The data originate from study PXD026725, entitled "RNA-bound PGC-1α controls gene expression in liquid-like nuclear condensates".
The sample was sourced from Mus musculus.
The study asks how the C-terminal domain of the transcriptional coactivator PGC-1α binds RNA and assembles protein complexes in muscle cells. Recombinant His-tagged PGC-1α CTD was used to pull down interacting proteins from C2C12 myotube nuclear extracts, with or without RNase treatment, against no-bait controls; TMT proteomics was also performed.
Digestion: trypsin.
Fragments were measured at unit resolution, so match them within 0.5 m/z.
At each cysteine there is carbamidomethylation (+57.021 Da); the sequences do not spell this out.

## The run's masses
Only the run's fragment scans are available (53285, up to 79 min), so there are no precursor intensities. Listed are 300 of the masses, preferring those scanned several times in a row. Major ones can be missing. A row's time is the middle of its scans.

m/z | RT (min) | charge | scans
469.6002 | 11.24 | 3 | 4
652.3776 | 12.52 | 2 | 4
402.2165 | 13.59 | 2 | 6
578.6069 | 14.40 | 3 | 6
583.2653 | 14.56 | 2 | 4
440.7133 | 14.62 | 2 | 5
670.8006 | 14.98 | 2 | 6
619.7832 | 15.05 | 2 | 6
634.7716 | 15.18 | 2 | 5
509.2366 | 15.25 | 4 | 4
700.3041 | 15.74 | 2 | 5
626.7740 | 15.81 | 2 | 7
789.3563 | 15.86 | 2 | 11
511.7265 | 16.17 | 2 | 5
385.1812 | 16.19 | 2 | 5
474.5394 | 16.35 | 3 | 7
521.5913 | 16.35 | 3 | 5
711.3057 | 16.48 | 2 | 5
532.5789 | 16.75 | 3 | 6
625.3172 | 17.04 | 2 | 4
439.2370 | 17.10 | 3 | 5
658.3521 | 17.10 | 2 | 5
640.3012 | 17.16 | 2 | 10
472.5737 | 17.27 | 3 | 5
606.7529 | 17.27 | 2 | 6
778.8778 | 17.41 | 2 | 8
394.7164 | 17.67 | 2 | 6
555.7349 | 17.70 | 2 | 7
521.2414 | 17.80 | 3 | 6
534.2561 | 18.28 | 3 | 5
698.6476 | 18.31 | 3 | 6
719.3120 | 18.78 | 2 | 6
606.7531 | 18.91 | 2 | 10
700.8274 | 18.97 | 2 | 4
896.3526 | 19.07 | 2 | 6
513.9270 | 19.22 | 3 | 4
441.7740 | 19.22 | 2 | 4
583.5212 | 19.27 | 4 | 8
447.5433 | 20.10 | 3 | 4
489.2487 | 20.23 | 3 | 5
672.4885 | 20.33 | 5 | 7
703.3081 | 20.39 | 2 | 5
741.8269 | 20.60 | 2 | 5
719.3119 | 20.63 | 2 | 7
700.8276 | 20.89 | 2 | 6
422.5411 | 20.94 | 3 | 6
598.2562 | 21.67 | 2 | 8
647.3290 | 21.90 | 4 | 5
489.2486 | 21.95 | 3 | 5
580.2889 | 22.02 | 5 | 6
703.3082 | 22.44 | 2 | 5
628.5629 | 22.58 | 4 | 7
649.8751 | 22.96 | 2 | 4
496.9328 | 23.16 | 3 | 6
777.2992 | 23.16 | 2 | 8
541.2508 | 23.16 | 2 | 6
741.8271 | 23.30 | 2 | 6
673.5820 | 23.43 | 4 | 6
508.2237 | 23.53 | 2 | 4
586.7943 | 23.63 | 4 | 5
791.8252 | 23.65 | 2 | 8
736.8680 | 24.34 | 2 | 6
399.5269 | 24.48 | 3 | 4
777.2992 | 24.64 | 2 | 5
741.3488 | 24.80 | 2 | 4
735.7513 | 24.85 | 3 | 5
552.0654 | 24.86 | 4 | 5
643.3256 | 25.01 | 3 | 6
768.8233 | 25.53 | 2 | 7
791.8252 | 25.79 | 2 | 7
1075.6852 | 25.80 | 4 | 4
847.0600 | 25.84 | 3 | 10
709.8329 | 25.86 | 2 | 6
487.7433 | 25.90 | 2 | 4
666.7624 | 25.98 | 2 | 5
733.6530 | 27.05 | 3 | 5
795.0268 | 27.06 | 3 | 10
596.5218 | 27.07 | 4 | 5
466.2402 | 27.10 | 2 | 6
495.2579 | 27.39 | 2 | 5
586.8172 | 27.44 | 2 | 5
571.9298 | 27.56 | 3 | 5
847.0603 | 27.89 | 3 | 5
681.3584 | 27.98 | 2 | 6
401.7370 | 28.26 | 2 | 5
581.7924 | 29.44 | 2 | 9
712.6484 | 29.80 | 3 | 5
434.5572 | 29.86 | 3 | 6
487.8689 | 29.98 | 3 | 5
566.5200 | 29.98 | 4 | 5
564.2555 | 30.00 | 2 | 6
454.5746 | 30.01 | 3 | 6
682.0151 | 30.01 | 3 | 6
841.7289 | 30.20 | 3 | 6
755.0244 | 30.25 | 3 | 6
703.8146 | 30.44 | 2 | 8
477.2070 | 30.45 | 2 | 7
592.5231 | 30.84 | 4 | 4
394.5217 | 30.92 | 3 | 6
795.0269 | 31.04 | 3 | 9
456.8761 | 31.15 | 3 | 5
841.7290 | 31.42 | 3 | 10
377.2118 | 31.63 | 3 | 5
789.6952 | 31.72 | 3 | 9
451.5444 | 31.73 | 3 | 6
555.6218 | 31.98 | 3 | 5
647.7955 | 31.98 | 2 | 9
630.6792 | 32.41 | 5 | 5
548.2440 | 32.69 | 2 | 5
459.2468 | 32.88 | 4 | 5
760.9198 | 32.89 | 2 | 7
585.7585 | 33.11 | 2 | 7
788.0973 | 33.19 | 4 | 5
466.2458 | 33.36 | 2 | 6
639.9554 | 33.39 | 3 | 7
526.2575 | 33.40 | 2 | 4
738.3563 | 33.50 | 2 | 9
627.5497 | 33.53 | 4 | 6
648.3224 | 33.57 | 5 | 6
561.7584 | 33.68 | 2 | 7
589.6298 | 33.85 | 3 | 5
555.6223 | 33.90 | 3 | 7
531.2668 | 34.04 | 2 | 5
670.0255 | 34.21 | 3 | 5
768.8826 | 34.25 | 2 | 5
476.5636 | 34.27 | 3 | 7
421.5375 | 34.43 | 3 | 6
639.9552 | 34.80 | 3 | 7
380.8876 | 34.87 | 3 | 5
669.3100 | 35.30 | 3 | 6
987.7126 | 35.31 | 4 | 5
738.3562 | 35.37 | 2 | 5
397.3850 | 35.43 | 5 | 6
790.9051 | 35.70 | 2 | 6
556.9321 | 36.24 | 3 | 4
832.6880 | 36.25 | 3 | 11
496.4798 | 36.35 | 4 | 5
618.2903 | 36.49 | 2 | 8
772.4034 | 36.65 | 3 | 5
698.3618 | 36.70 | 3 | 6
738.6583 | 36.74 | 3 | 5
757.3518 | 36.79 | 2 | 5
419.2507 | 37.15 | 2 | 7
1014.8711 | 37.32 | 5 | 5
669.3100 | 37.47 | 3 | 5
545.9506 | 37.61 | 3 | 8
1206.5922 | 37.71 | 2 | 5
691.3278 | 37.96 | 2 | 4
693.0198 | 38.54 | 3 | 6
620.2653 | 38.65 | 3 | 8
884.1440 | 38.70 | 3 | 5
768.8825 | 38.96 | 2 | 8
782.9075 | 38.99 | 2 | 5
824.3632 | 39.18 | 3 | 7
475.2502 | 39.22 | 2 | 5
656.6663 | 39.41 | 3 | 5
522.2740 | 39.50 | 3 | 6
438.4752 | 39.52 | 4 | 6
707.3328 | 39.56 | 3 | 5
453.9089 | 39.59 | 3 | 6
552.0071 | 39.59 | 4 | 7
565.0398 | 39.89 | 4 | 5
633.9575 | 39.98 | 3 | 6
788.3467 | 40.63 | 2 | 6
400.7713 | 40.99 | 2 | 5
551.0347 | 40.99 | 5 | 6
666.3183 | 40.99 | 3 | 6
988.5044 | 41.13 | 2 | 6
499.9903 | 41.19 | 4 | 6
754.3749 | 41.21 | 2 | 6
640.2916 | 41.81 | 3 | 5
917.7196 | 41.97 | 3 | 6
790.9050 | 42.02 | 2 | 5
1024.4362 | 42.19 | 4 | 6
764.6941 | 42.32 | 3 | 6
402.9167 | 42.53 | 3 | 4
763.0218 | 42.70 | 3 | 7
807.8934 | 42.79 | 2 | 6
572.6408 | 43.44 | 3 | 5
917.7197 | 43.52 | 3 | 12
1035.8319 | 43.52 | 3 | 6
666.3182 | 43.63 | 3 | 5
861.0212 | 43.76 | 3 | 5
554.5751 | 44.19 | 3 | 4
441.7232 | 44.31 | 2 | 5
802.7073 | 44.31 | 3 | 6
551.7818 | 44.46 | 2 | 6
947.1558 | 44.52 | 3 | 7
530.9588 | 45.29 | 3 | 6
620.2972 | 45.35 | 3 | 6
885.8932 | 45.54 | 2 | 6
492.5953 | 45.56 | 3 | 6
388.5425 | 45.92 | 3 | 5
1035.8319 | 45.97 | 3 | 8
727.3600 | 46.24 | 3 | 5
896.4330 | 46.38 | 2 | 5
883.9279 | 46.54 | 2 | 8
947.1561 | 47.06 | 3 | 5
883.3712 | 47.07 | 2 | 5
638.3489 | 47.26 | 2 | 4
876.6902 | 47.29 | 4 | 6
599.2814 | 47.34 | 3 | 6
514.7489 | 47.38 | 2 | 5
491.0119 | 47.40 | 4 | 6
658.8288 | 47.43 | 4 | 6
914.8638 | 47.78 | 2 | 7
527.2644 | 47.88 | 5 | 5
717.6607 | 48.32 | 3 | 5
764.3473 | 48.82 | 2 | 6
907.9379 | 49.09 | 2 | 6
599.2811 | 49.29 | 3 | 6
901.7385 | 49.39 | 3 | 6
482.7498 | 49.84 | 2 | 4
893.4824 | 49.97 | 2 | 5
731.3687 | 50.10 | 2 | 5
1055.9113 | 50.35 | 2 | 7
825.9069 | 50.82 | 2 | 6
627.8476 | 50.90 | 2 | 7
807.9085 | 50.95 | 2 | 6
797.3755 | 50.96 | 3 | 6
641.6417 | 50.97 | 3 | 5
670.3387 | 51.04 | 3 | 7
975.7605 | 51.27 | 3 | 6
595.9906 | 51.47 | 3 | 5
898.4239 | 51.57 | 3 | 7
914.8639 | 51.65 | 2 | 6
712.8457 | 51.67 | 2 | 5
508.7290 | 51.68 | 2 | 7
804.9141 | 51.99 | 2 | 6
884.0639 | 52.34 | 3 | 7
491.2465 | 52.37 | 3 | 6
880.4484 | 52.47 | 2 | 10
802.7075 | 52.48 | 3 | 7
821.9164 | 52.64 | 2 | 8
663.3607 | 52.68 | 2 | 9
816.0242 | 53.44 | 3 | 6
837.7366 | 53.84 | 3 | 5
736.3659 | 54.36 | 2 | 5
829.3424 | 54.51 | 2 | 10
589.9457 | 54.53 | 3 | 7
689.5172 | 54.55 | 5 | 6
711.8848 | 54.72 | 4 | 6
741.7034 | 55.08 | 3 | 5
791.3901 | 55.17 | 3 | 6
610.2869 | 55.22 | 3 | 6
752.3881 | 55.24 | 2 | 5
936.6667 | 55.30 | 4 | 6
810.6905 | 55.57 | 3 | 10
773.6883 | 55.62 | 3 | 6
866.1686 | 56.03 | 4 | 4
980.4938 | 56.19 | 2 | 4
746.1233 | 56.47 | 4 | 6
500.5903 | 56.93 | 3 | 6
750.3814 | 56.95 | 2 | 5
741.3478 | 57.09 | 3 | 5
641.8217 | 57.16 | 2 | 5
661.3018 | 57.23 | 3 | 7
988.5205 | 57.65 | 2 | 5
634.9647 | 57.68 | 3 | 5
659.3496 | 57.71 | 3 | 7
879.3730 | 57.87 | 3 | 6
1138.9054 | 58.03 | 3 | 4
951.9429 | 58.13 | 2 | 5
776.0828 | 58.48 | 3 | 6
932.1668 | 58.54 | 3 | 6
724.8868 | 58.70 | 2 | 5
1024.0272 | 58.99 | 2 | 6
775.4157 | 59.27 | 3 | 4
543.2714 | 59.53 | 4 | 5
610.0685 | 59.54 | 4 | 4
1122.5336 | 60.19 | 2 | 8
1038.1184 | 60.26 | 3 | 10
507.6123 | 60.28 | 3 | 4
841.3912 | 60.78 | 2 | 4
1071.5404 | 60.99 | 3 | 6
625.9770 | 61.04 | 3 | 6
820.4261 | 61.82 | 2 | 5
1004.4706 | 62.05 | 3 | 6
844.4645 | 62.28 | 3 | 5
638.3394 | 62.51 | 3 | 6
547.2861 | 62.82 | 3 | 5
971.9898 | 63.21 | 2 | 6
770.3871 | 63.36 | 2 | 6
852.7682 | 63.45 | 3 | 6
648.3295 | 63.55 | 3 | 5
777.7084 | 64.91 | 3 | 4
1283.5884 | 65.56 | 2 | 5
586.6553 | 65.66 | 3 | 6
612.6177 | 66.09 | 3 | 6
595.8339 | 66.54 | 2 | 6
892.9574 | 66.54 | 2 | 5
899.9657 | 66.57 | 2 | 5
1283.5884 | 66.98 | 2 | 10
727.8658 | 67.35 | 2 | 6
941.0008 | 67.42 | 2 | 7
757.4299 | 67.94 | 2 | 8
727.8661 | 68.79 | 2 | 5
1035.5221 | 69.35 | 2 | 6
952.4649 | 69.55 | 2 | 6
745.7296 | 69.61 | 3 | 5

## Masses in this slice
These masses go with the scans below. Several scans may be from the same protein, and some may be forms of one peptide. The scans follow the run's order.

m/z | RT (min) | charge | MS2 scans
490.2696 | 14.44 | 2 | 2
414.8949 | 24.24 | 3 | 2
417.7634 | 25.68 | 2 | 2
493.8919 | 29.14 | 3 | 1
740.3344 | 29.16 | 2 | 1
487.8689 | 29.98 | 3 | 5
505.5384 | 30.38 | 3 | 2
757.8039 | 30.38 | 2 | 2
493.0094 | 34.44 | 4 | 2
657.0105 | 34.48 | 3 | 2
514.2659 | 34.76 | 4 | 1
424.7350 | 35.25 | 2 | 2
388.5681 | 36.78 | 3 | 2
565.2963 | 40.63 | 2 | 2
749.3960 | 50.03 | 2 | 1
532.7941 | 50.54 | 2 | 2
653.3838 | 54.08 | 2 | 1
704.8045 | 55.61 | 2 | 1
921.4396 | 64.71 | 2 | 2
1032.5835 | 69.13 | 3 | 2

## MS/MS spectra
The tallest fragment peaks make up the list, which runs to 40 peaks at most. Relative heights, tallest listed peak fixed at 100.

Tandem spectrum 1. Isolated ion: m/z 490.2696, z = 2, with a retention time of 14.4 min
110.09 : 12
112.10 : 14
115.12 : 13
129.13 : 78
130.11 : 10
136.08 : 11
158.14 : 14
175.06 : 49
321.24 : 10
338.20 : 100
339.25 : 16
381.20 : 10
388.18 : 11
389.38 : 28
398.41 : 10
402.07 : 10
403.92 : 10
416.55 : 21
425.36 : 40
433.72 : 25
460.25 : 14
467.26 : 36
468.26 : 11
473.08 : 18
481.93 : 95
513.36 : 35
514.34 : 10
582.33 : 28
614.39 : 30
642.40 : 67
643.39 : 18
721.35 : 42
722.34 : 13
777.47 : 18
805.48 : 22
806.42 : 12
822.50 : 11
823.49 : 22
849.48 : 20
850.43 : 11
Peak assignments: {"338.20": "y2", "642.40": "b5", "175.06": "y1", "721.35": "y5-17", "467.26": "y3", "513.36": "b4", "614.39": "a5", "582.33": "y4", "433.72": "y6(2+)", "805.48": "b6", "849.48": "y6-17", "643.39": "b5 M+1", "777.47": "a6", "158.14": "y1-17", "722.34": "y5-17 M+1", "806.42": "b6 M+1", "136.08": "imm Y", "468.26": "y3 M+1", "850.43": "y6-17 M+1", "514.34": "b4 M+1", "381.20": "b3-17", "321.24": "y2-17", "398.41": "b3"}
Peptide candidates:
1. LKRDEYR (strong, 95%)
Protein: Peroxisome proliferator-activated receptor gamma coactivator 1-alpha (Ppargc1a, O70343)

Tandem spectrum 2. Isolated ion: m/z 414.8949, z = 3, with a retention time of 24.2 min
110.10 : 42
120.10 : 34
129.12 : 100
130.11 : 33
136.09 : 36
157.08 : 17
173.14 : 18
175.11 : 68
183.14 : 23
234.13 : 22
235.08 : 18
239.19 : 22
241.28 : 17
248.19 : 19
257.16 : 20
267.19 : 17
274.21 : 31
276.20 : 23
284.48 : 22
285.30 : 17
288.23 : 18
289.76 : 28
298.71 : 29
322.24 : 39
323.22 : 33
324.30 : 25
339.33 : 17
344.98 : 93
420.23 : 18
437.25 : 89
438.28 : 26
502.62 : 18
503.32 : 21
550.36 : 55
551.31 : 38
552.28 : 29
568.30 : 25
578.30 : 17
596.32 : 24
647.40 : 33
Peak assignments: {"437.25": "y3", "175.11": "y1", "550.36": "y4", "110.10": "imm H", "136.09": "imm Y", "120.10": "b2(2+)", "647.40": "y5", "274.21": "y2", "298.71": "b5(2+)", "289.76": "b5-18(2+)", "438.28": "y3 M+1", "596.32": "b5", "239.19": "b2", "257.16": "y2-17", "420.23": "y3-17", "578.30": "b5-18", "157.08": "y1-18"}
Peptide candidates:
1. THRNSPLYVR (very strong, 99%)
Protein: Peroxisome proliferator-activated receptor gamma coactivator 1-alpha (Ppargc1a, O70343)

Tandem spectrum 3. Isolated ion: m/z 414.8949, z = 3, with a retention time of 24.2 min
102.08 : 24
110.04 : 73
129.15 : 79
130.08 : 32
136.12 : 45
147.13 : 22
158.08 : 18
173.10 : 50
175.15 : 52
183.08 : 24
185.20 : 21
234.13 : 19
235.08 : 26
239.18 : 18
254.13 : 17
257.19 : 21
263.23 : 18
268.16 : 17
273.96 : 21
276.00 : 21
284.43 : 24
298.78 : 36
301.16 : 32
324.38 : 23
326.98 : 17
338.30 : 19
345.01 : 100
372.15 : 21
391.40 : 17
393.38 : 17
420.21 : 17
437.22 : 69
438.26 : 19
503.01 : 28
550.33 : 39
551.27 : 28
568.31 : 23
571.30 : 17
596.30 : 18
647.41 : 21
Same precursor as scan 2 and at about the same time. Recurring here: that scan's b2, b5, b5(2+), y1, y3, y4 and y5.
Peak assignments: {"110.04": "imm H", "437.22": "y3", "175.15": "y1", "136.12": "imm Y", "550.33": "y4", "298.78": "b5(2+)", "503.01": "y8(2+)", "324.38": "y5(2+)", "647.41": "y5", "257.19": "y2-17", "338.30": "b6-18(2+)", "438.26": "y3 M+1", "239.18": "b2", "596.30": "b5", "158.08": "y1-17", "420.21": "y3-17", "571.30": "y9(2+)"}
Peptide candidates:
1. THRNSPLYVR (very strong, 99%)
Protein: Peroxisome proliferator-activated receptor gamma coactivator 1-alpha (Ppargc1a, O70343)

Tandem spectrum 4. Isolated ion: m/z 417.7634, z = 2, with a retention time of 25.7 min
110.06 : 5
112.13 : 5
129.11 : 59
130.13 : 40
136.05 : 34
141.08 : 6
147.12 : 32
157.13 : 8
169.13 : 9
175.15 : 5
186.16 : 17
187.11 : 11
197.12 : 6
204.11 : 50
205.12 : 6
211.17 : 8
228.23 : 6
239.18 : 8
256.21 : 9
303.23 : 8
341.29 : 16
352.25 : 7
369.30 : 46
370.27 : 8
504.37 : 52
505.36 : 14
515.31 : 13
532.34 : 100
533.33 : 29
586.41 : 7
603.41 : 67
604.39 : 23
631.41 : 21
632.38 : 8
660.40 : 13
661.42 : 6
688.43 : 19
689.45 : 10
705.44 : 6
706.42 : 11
Peak assignments: {"532.34": "b4", "129.11": "a1", "204.11": "y2", "369.30": "b3", "136.05": "imm Y", "147.12": "y1", "533.33": "b4 M+1", "631.41": "b5", "688.43": "b6", "186.16": "y2-18", "341.29": "a3", "515.31": "b4-17", "660.40": "a6 or y6-18", "689.45": "b6 M+1", "256.21": "b2", "632.38": "b5 M+1", "370.27": "b3 M+1", "303.23": "y3", "239.18": "b2-17", "352.25": "b3-17", "228.23": "a2"}
Peptide candidates:
1. RVIYVGK (very strong, 99%)
Protein: Peroxisome proliferator-activated receptor gamma coactivator 1-alpha (Ppargc1a, O70343)

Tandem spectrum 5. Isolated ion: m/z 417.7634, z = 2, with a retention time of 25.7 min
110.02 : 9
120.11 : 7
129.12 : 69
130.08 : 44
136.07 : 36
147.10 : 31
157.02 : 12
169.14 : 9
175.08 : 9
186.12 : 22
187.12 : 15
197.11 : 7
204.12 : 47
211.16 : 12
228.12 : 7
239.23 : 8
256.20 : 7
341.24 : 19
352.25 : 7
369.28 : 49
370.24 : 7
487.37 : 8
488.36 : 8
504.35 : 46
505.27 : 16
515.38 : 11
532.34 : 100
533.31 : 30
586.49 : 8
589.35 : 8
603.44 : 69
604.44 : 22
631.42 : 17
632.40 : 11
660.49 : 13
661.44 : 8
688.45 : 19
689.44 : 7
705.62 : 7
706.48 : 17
Same precursor as scan 4 and at about the same time. Shared peaks include scan 4's b2, b3, b4, b5, b6, y1 and y2.
Peak assignments: {"532.34": "b4", "129.12": "a1 or y1-18", "369.28": "b3", "204.12": "y2", "136.07": "imm Y", "147.10": "y1", "533.31": "b4 M+1", "186.12": "y2-18", "341.24": "a3", "688.45": "b6", "631.42": "b5", "515.38": "b4-17", "239.23": "b2-17", "256.20": "b2", "228.12": "a2", "352.25": "b3-17", "689.44": "b6 M+1", "370.24": "b3 M+1"}
Peptide candidates:
1. RVIYVGK (very strong, 99%)
Protein: Peroxisome proliferator-activated receptor gamma coactivator 1-alpha (Ppargc1a, O70343)

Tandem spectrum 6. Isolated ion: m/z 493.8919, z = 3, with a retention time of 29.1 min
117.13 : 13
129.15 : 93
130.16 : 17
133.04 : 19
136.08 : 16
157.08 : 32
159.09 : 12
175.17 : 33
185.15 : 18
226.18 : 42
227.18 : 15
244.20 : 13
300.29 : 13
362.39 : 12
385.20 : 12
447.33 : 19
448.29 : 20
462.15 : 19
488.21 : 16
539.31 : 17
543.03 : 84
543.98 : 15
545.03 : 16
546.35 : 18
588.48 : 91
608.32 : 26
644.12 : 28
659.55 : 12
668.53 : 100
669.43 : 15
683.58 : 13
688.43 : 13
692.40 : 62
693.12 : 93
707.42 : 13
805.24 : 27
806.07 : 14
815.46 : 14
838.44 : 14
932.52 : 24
Peak assignments: {"668.53": "y10(2+)", "588.48": "y9(2+)", "175.17": "y1", "157.08": "y1-18", "608.32": "y4", "932.52": "y7", "448.29": "y3", "545.03": "y8(2+)", "488.21": "p-18(3+)", "707.42": "y5", "117.13": "a2", "659.55": "y10-18(2+)"}
Peptide candidates:
1. GSCSRPQVCICR (very strong, 99%)
Protein: Latent-transforming growth factor beta-binding protein 2 (Ltbp2, O08999)

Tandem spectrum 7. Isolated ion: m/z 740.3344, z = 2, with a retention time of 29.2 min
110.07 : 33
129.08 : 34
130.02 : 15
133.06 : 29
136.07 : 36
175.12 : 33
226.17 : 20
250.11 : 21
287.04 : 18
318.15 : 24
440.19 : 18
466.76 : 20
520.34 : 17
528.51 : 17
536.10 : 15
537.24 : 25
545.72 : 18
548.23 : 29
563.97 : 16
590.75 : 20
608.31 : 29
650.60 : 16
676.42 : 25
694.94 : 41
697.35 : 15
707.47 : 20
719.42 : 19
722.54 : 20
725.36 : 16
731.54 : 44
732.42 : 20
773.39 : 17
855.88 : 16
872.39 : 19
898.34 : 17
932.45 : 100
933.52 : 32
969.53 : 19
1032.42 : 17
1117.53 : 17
The same neutral mass as scan 6, in a different charge state and at about the same time. Recurring here: scan 6's y1, y4, y5 and y7.
Peak assignments: {"932.45": "y7", "731.54": "p-18(2+)", "175.12": "y1", "933.52": "y7 M+1", "548.23": "b5", "608.31": "y4", "318.15": "y2-17", "707.47": "y5", "466.76": "y7(2+)", "872.39": "b8", "287.04": "b3-18", "1117.53": "a10", "773.39": "b7", "1032.42": "b9"}
Peptide candidates:
1. GSCSRPQVCICR (strong, 90%)
Protein: Latent-transforming growth factor beta-binding protein 2 (Ltbp2, O08999)

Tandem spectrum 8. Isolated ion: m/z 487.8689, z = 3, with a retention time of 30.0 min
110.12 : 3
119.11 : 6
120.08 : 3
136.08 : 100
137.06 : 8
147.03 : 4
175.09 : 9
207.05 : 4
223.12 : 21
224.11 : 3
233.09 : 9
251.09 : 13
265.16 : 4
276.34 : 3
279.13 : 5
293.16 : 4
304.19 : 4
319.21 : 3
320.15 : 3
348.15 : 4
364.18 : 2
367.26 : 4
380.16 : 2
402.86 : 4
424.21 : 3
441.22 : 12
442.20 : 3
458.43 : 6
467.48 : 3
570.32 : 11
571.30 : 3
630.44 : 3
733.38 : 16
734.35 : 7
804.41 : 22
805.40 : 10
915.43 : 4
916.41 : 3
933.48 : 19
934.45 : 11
Peak assignments: {"136.08": "imm Y", "804.41": "y6", "933.48": "y7", "733.38": "y5", "251.09": "a2", "441.22": "y3", "570.32": "y4", "934.45": "y7 M+1", "805.40": "y6 M+1", "175.09": "y1", "734.35": "y5 M+1", "279.13": "b2", "402.86": "y6(2+)", "348.15": "b3-18", "304.19": "y2", "367.26": "y5(2+)", "915.43": "y7-18", "571.30": "y4 M+1", "442.20": "y3 M+1", "424.21": "y3-17", "467.48": "y7(2+)", "110.12": "imm H"}
Peptide candidates:
1. YDSYEAYEHER (very strong, 99%)
Protein: Peroxisome proliferator-activated receptor gamma coactivator 1-alpha (Ppargc1a, O70343)

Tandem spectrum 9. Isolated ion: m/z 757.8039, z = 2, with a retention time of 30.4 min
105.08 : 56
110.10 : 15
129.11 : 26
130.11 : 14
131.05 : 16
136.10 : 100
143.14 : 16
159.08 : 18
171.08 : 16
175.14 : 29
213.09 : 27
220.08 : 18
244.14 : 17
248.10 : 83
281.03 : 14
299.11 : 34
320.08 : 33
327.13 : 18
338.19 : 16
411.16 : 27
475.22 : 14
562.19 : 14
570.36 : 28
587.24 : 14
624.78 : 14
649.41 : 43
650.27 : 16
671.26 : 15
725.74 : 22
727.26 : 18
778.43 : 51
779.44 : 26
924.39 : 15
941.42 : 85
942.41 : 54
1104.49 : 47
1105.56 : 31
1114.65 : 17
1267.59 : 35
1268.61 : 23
Peak assignments: {"136.10": "imm Y", "941.42": "y7", "248.10": "b2", "942.41": "y7 M+1", "778.43": "y6", "1104.49": "y8", "649.41": "y5", "1267.59": "y9", "1105.56": "y8 M+1", "175.14": "y1", "411.16": "b3", "779.44": "y6 M+1", "1268.61": "y9 M+1", "220.08": "a2", "650.27": "y5 M+1", "338.19": "y2", "110.10": "imm H", "924.39": "y7-17", "562.19": "y4", "475.22": "y3"}
Peptide candidates:
1. SCYYYESSHYR (very strong, 99%)
Protein: Peroxisome proliferator-activated receptor gamma coactivator 1-alpha (Ppargc1a, O70343)

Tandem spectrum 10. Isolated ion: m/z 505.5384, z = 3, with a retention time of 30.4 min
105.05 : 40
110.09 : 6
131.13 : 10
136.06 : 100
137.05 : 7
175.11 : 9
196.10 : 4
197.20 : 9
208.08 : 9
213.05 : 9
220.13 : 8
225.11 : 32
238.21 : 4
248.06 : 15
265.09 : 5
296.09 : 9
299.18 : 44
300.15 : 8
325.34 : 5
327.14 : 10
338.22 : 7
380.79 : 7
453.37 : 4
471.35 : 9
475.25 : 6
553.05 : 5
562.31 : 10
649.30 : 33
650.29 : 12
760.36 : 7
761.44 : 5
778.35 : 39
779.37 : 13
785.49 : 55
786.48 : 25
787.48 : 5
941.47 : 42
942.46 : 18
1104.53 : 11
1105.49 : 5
The same neutral mass as scan 9, at another charge and at about the same time. The peaks in common include scan 9's y1, y2, y3, y4, y5, y6, y7 and y8.
Peak assignments: {"136.06": "imm Y", "941.47": "y7", "778.35": "y6", "649.30": "y5", "942.46": "y7 M+1", "248.06": "b2", "779.37": "y6 M+1", "650.29": "y5 M+1", "1104.53": "y8", "562.31": "y4", "175.11": "y1", "471.35": "y7(2+)", "220.13": "a2", "338.22": "y2", "760.36": "y6-18", "380.79": "y6-18(2+)", "110.09": "imm H", "475.25": "y3", "1105.49": "y8 M+1", "553.05": "y8(2+)", "325.34": "y5(2+)", "238.21": "y3(2+)"}
Peptide candidates:
1. SCYYYESSHYR (very strong, 99%)
Protein: Peroxisome proliferator-activated receptor gamma coactivator 1-alpha (Ppargc1a, O70343)

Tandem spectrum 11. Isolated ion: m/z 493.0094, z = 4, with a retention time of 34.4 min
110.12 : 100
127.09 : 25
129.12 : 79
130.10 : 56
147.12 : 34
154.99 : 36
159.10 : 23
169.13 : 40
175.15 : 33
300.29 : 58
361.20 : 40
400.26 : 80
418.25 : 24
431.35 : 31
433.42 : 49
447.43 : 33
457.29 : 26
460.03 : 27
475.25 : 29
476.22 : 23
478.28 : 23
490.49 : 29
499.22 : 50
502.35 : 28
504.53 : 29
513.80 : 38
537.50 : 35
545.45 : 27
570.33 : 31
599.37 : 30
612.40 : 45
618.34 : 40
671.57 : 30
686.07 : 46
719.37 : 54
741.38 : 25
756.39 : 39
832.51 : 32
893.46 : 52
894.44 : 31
Peak assignments: {"110.12": "imm H", "129.12": "y1-18", "300.29": "y7(2+)", "893.46": "b7", "686.07": "b12(2+)", "169.13": "b2-18", "756.39": "b6", "513.80": "b14(3+)", "537.50": "b15(3+)", "147.12": "y1", "447.43": "b7(2+)", "570.33": "b5", "431.35": "y5", "894.44": "b7 M+1", "599.37": "y7", "490.49": "y11(2+)", "502.35": "y6", "545.45": "b9(2+)", "457.29": "b4", "159.10": "imm W"}
Peptide candidates:
1. DANRLWHPVGSHPAAAAAK (very strong, 99%)
Protein: Latent-transforming growth factor beta-binding protein 2 (Ltbp2, O08999)

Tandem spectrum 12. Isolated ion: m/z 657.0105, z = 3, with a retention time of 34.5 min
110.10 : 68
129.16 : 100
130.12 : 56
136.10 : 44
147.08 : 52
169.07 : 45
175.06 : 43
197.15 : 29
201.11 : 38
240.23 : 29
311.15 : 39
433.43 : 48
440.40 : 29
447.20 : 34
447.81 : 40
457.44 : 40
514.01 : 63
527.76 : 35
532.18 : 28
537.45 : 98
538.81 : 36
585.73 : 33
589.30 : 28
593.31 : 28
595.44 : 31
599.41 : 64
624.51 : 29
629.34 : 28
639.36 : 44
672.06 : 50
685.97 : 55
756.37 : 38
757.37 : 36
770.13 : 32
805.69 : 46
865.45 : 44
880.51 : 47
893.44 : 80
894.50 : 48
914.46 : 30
Same neutral mass as scan 11, in a different charge state and at about the same time. Recurring here: that scan's b6, b7, b7(2+), b12(2+), y1 and y7.
Peak assignments: {"129.16": "y1-18", "893.44": "b7", "110.10": "imm H", "599.41": "y7", "685.97": "b12(2+)", "147.08": "y1", "894.50": "b7 M+1", "880.51": "y10", "805.69": "b15(2+)", "169.07": "b2-18", "756.37": "b6", "538.81": "y12(2+)", "447.20": "b7(2+)", "770.13": "b14(2+)", "589.30": "y17-18(3+) or y17-17(3+)"}
Peptide candidates:
1. DANRLWHPVGSHPAAAAAK (strong, 90%)
Protein: Latent-transforming growth factor beta-binding protein 2 (Ltbp2, O08999)

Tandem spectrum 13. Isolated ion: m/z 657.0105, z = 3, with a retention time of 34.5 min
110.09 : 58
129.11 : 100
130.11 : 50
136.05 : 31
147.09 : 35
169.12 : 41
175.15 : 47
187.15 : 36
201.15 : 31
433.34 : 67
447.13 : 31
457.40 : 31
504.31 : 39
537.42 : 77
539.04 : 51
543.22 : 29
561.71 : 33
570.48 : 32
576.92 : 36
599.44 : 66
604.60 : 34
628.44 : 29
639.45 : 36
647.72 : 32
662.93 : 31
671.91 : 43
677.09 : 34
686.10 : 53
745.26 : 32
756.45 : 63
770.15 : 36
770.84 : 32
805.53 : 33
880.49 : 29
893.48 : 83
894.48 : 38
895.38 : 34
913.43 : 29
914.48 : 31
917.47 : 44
Same precursor as scan 12 and at about the same time. Recurring here: that scan's b7, b12(2+), b14(2+), b15(2+), y1, y7, y10 and y12(2+).
Peak assignments: {"893.48": "b7", "599.44": "y7", "756.45": "b6", "110.09": "imm H", "686.10": "b12(2+)", "539.04": "y12(2+)", "169.12": "b2-18", "894.48": "b7 M+1", "770.15": "b14(2+)", "187.15": "b2", "147.09": "y1", "805.53": "b15(2+)", "570.48": "b5", "880.49": "y10"}
Peptide candidates:
1. DANRLWHPVGSHPAAAAAK (very strong, 99%)
Protein: Latent-transforming growth factor beta-binding protein 2 (Ltbp2, O08999)

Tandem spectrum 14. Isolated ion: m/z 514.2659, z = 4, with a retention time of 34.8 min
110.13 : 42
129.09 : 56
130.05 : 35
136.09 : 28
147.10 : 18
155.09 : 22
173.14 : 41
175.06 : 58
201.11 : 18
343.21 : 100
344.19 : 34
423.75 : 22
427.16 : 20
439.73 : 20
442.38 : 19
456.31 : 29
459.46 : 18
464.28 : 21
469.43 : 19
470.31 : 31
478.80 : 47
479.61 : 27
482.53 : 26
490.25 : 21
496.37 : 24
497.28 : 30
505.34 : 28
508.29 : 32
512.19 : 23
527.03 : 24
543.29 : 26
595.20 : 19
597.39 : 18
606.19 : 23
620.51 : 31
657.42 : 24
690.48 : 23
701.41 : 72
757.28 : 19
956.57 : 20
Peak assignments: {"343.21": "y3", "175.06": "y1", "129.09": "a1", "478.80": "b9(2+)", "110.13": "imm H", "620.51": "b11(2+)", "456.31": "y4", "543.29": "y5", "657.42": "y6", "690.48": "y13(2+) or b13-18(2+)", "956.57": "b9"}
Peptide candidates:
1. RPHGNLGHSPWASNSIPAR (very strong, 99%)
Protein: Latent-transforming growth factor beta-binding protein 2 (Ltbp2, O08999)

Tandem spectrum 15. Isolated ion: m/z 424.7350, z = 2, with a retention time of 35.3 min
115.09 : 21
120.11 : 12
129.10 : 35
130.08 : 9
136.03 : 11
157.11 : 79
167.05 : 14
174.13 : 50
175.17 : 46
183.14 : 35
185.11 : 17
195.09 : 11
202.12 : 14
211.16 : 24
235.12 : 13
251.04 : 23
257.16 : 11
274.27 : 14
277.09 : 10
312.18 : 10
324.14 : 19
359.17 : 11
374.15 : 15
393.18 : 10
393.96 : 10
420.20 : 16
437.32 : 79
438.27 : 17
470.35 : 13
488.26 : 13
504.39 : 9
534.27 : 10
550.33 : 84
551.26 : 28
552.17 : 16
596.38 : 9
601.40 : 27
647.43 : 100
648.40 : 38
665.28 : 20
Relative to scan 2, this peptide measures about 394.21 Da lighter. The peaks in common include that scan's y1, y2, y3, y4 and y5. Shifted by that mass: scan 2's b5 to 202.12 (b2 here).
Peak assignments: {"647.43": "y5", "550.33": "y4", "157.11": "y1-18", "437.32": "y3", "174.13": "a2", "175.17": "y1", "648.40": "y5 M+1", "551.26": "y4 M+1", "185.11": "b2-17", "438.27": "y3 M+1", "202.12": "b2", "274.27": "y2", "257.16": "y2-17", "136.03": "imm Y"}
Peptide candidates:
1. NSPLYVR (very strong, 99%)
Protein: Peroxisome proliferator-activated receptor gamma coactivator 1-alpha (Ppargc1a, O70343)

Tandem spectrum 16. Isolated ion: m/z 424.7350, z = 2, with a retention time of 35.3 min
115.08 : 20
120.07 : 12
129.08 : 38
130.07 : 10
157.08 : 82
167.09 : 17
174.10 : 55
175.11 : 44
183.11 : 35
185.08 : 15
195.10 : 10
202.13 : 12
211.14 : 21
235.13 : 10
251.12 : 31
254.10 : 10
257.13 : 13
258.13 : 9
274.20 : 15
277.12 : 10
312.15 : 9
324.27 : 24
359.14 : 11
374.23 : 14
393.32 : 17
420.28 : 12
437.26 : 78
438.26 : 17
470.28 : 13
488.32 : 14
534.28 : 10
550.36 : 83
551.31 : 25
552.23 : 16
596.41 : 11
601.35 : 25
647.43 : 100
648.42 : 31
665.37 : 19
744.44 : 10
Same precursor as scan 15 and at about the same time. Shared peaks include scan 15's b2, y2, y3, y4 and y5.
Peak assignments: {"647.43": "y5", "550.36": "y4", "157.08": "y1-18", "437.26": "y3", "174.10": "a2", "648.42": "y5 M+1", "551.31": "y4 M+1", "324.27": "y5(2+)", "438.26": "y3 M+1", "274.20": "y2", "185.08": "b2-17", "257.13": "y2-17", "420.28": "y3-17", "202.13": "b2"}
Peptide candidates:
1. NSPLYVR (very strong, 99%)
Protein: Peroxisome proliferator-activated receptor gamma coactivator 1-alpha (Ppargc1a, O70343)

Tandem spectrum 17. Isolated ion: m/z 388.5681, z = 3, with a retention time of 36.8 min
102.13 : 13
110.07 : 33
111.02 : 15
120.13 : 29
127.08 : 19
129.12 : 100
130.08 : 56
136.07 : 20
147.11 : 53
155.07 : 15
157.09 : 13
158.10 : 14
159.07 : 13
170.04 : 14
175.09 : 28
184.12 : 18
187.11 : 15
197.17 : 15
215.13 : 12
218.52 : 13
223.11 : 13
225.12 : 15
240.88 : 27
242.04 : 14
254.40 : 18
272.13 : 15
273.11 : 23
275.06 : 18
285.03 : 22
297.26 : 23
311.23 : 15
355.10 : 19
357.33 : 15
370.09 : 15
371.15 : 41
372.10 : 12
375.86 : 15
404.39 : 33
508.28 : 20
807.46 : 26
Peak assignments: {"129.12": "y1-18", "147.11": "y1", "404.39": "b7(2+)", "110.07": "imm H", "807.46": "b7", "508.28": "b4", "311.23": "b5(2+)", "375.86": "b6(2+)", "357.33": "y3", "272.13": "y5(2+)"}
Peptide candidates:
1. HRTLLEGPLK (very strong, 99%)
Protein: Latent-transforming growth factor beta-binding protein 2 (Ltbp2, O08999)

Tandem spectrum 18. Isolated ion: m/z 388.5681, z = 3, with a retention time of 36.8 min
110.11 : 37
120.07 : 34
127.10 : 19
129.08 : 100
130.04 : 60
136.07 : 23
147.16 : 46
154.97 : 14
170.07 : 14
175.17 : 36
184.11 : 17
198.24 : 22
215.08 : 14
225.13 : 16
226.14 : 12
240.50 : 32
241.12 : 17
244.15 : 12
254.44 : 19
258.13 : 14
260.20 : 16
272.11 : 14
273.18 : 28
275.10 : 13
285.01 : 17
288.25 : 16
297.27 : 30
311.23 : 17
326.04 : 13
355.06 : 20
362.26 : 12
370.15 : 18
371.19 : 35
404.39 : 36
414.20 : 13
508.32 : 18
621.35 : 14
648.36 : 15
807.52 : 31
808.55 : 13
Same precursor as scan 17 and at about the same time. Recurring here: scan 17's b4, b5(2+), b7, b7(2+), y1 and y5(2+).
Peak assignments: {"129.08": "y1-18", "147.16": "y1", "110.11": "imm H", "404.39": "b7(2+)", "807.52": "b7", "198.24": "b3(2+)", "508.32": "b4", "311.23": "b5(2+)", "260.20": "y2", "272.11": "y5(2+)", "621.35": "b5", "414.20": "y4", "808.55": "b7 M+1"}
Peptide candidates:
1. HRTLLEGPLK (very strong, 99%)
Protein: Latent-transforming growth factor beta-binding protein 2 (Ltbp2, O08999)

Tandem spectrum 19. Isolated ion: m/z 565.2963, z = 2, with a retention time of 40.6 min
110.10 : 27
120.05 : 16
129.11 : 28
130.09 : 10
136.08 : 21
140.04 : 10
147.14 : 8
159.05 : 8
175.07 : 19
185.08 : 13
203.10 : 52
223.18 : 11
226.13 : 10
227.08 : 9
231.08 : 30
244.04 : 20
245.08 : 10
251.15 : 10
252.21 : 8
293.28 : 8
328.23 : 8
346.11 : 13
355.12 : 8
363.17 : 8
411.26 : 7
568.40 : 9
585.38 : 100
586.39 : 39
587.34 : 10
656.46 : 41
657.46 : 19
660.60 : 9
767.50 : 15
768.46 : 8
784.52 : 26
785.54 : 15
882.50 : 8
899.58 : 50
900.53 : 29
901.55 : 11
Peak assignments: {"585.38": "y5", "203.10": "a2", "899.58": "y8", "656.46": "y6", "586.39": "y5 M+1", "231.08": "b2", "900.53": "y8 M+1", "784.52": "y7", "175.07": "y1", "657.46": "y6 M+1", "785.54": "y7 M+1", "767.50": "y7-17", "346.11": "b3", "568.40": "y5-17", "768.46": "y7-17 M+1", "328.23": "b3-18", "882.50": "y8-17", "293.28": "y5(2+)"}
Peptide candidates:
1. TEDQAPSLIR (very strong, 99%)
Protein: Latent-transforming growth factor beta-binding protein 2 (Ltbp2, O08999)

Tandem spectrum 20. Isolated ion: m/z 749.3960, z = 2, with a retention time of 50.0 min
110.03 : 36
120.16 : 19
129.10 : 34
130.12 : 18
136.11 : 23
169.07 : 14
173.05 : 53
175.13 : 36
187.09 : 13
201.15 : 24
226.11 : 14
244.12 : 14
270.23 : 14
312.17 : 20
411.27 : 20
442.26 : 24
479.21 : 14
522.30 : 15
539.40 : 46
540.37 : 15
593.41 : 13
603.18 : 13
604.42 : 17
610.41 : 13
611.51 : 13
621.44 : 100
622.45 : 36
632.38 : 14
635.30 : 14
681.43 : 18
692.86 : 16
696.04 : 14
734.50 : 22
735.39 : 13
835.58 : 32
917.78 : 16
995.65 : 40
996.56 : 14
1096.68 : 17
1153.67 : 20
Peak assignments: {"621.44": "y5", "173.05": "a2", "995.65": "y8", "110.03": "imm H", "175.13": "y1", "622.45": "y5 M+1", "835.58": "y7", "201.15": "b2", "734.50": "y6", "411.27": "y3", "1153.67": "y10", "312.17": "y2", "1096.68": "y9", "604.42": "y5-17", "635.30": "a7", "996.56": "y8 M+1", "735.39": "y6 M+1"}
Peptide candidates:
1. SLGSGTCTLPLVHR (very strong, 99%)
Protein: Latent-transforming growth factor beta-binding protein 2 (Ltbp2, O08999)

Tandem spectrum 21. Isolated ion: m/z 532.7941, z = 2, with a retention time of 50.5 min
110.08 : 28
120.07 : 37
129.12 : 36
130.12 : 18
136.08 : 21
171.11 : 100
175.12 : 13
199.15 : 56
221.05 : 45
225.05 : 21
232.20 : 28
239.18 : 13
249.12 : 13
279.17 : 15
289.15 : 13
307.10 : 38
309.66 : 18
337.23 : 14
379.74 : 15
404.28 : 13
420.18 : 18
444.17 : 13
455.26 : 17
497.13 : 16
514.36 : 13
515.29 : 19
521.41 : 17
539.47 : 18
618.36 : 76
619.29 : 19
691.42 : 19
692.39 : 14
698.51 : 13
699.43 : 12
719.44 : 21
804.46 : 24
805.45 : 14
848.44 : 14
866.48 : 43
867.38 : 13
Peak assignments: {"171.11": "a2", "618.36": "y5", "199.15": "b2", "866.48": "y7", "307.10": "y2", "120.07": "imm F", "129.12": "y1-18", "719.44": "y6", "619.29": "y5 M+1", "420.18": "y3", "309.66": "y5(2+)", "521.41": "y4", "848.44": "y7-18", "867.38": "y7 M+1", "289.15": "y2-18"}
Peptide candidates:
1. VVFTPTICK (very strong, 99%)
Protein: Latent-transforming growth factor beta-binding protein 2 (Ltbp2, O08999)

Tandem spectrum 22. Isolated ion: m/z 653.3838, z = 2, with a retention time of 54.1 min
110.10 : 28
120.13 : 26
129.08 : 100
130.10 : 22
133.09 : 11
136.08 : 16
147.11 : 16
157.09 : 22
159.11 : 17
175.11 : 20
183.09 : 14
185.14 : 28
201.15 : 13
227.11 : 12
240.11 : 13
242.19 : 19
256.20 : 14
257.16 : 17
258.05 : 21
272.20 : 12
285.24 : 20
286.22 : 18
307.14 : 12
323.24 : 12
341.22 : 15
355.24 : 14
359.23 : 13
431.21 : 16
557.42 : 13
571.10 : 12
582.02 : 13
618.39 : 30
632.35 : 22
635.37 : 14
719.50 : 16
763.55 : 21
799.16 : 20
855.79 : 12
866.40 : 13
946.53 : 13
Against scan 21, this peptide measures about 241.18 Da heavier. Recurring here: scan 21's y2, y5, y6 and y7.
Peak assignments: {"129.08": "y1-18", "618.39": "y5", "120.13": "imm F", "242.19": "b2", "147.11": "y1", "719.50": "y6", "341.22": "b3", "866.40": "y7", "323.24": "b3-18", "307.14": "y2"}
Peptide candidates:
1. IKVVFTPTICK (very strong, 99%)
Protein: Latent-transforming growth factor beta-binding protein 2 (Ltbp2, O08999)

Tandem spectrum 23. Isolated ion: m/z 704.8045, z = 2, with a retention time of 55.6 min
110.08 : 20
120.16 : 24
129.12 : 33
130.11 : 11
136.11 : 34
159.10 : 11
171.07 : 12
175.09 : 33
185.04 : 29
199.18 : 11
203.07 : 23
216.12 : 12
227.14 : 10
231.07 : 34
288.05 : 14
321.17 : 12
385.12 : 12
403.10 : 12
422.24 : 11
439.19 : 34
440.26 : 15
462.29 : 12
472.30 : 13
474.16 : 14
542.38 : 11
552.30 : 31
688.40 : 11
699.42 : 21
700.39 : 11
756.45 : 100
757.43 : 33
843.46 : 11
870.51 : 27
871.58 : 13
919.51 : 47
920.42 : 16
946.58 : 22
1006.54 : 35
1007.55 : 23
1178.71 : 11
Peak assignments: {"756.45": "y6", "919.51": "y7", "1006.54": "y8", "231.07": "b2", "439.19": "y3", "136.11": "imm Y", "757.43": "y6 M+1", "175.09": "y1", "552.30": "y4", "120.16": "imm F", "1007.55": "y8 M+1", "203.07": "a2", "699.42": "y5", "920.42": "y7 M+1", "288.05": "b3", "321.17": "y2-17", "403.10": "b4", "385.12": "b4-18", "422.24": "y3-17", "700.39": "y5 M+1", "1178.71": "y10"}
Peptide candidates:
1. DDGDSYGFITYR (very strong, 99%)
Protein: Peroxisome proliferator-activated receptor gamma coactivator 1-alpha (Ppargc1a, O70343)

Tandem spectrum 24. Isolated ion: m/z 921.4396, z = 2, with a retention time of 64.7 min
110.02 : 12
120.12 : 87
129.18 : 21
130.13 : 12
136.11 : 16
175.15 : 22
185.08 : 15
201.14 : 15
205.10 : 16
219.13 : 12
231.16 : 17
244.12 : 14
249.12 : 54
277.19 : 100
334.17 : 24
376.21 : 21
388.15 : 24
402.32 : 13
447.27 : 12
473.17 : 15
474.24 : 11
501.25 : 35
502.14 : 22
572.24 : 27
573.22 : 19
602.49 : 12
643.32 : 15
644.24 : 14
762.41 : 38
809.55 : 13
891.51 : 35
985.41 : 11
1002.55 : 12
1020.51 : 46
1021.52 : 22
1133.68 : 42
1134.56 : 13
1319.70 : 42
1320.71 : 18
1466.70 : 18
Peak assignments: {"277.19": "b2", "249.12": "a2", "1020.51": "y8", "1133.68": "y9", "1319.70": "y11", "762.41": "y6", "501.25": "y4", "891.51": "y7", "175.15": "y1", "1021.52": "y8 M+1", "376.21": "b3", "1466.70": "y12", "1320.71": "y11 M+1", "402.32": "y3", "1134.56": "y9 M+1", "602.49": "y5", "1002.55": "y8-18"}
Peptide candidates:
1. FEVFGEIEECTVNLR (very strong, 99%)
Protein: Peroxisome proliferator-activated receptor gamma coactivator 1-alpha (Ppargc1a, O70343)

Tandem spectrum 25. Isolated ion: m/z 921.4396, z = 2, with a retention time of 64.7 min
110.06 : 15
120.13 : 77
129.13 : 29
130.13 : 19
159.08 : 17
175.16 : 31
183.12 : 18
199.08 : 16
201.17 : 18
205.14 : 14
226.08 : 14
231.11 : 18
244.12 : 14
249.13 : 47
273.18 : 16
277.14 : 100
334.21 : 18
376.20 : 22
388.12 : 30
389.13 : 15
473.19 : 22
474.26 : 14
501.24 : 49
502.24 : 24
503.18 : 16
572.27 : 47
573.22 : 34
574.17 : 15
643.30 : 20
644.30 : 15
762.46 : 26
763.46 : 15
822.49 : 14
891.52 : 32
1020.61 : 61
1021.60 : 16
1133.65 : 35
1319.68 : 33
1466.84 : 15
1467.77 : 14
The same precursor as scan 24 and at about the same time. The peaks in common include scan 24's y1, y4, y6, y7, y8, y9, y11 and y12.
Peak assignments: {"277.14": "b2", "1020.61": "y8", "501.24": "y4", "249.13": "a2", "1133.65": "y9", "1319.68": "y11", "891.52": "y7", "175.16": "y1", "762.46": "y6", "376.20": "b3", "1021.60": "y8 M+1", "1466.84": "y12", "763.46": "y6 M+1", "822.49": "b7", "1467.77": "y12 M+1"}
Peptide candidates:
1. FEVFGEIEECTVNLR (very strong, 99%)
Protein: Peroxisome proliferator-activated receptor gamma coactivator 1-alpha (Ppargc1a, O70343)

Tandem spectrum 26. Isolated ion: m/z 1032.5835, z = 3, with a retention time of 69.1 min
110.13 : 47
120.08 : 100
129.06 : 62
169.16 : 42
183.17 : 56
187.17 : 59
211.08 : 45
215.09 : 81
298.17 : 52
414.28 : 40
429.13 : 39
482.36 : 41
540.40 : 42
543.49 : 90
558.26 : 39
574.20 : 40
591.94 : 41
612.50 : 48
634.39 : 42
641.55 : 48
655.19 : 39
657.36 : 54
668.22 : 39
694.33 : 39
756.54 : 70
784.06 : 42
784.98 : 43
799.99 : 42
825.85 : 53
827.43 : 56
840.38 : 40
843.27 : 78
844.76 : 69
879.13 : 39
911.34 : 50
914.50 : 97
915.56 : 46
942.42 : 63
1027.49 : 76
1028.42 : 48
Peak assignments: {"120.08": "imm F", "914.50": "y9", "543.49": "y5", "215.09": "b2", "843.27": "y8", "1027.49": "y10", "756.54": "y7", "129.06": "y1-18", "187.17": "a2", "657.36": "y6", "1028.42": "y10 M+1", "915.56": "y9 M+1", "784.06": "y15(2+)", "840.38": "y16(2+)"}
Peptide candidates:
1. TLLEGPLKQSTFTLPLSNQLASVNPSLVK (strong, 90%)
Protein: Latent-transforming growth factor beta-binding protein 2 (Ltbp2, O08999)

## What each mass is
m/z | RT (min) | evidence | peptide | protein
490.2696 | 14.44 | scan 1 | LKRDEYR | Ppargc1a
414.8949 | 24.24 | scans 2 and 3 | THRNSPLYVR | Ppargc1a
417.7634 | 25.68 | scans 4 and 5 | RVIYVGK | Ppargc1a
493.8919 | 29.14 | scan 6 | GSCSRPQVCICR | Ltbp2
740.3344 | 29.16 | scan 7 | GSCSRPQVCICR | Ltbp2
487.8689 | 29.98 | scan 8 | YDSYEAYEHER | Ppargc1a
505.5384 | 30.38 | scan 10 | SCYYYESSHYR | Ppargc1a
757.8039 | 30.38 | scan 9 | SCYYYESSHYR | Ppargc1a
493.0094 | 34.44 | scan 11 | DANRLWHPVGSHPAAAAAK | Ltbp2
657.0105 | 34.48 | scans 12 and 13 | DANRLWHPVGSHPAAAAAK | Ltbp2
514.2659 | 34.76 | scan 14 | RPHGNLGHSPWASNSIPAR | Ltbp2
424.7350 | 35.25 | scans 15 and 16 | NSPLYVR | Ppargc1a
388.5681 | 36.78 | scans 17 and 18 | HRTLLEGPLK | Ltbp2
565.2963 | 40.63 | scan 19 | TEDQAPSLIR | Ltbp2
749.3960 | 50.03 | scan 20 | SLGSGTCTLPLVHR | Ltbp2
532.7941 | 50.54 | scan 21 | VVFTPTICK | Ltbp2
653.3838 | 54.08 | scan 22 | IKVVFTPTICK | Ltbp2
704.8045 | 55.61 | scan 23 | DDGDSYGFITYR | Ppargc1a
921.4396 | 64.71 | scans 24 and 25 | FEVFGEIEECTVNLR | Ppargc1a
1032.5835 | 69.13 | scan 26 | TLLEGPLKQSTFTLPLSNQLASVNPSLVK | Ltbp2

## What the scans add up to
- Scans 1, 2, 3, 4, 5, 8, 9, 10, 15, 16, 23, 24 and 25: 8 peptides of Peroxisome proliferator-activated receptor gamma coactivator 1-alpha (Ppargc1a, O70343). These scans cover residues 598-608, 611-620, 633-650, 676-682 and 696-722 of its 797 residues.
- Scans 6, 7, 11, 12, 13, 14, 17, 18, 19, 20, 21, 22 and 26: 9 peptides of Latent-transforming growth factor beta-binding protein 2 (Ltbp2, O08999). These scans cover residues 49-67, 193-204, 336-346, 430-460, 499-517, 664-677 and 1393-1402 of its 1813 residues.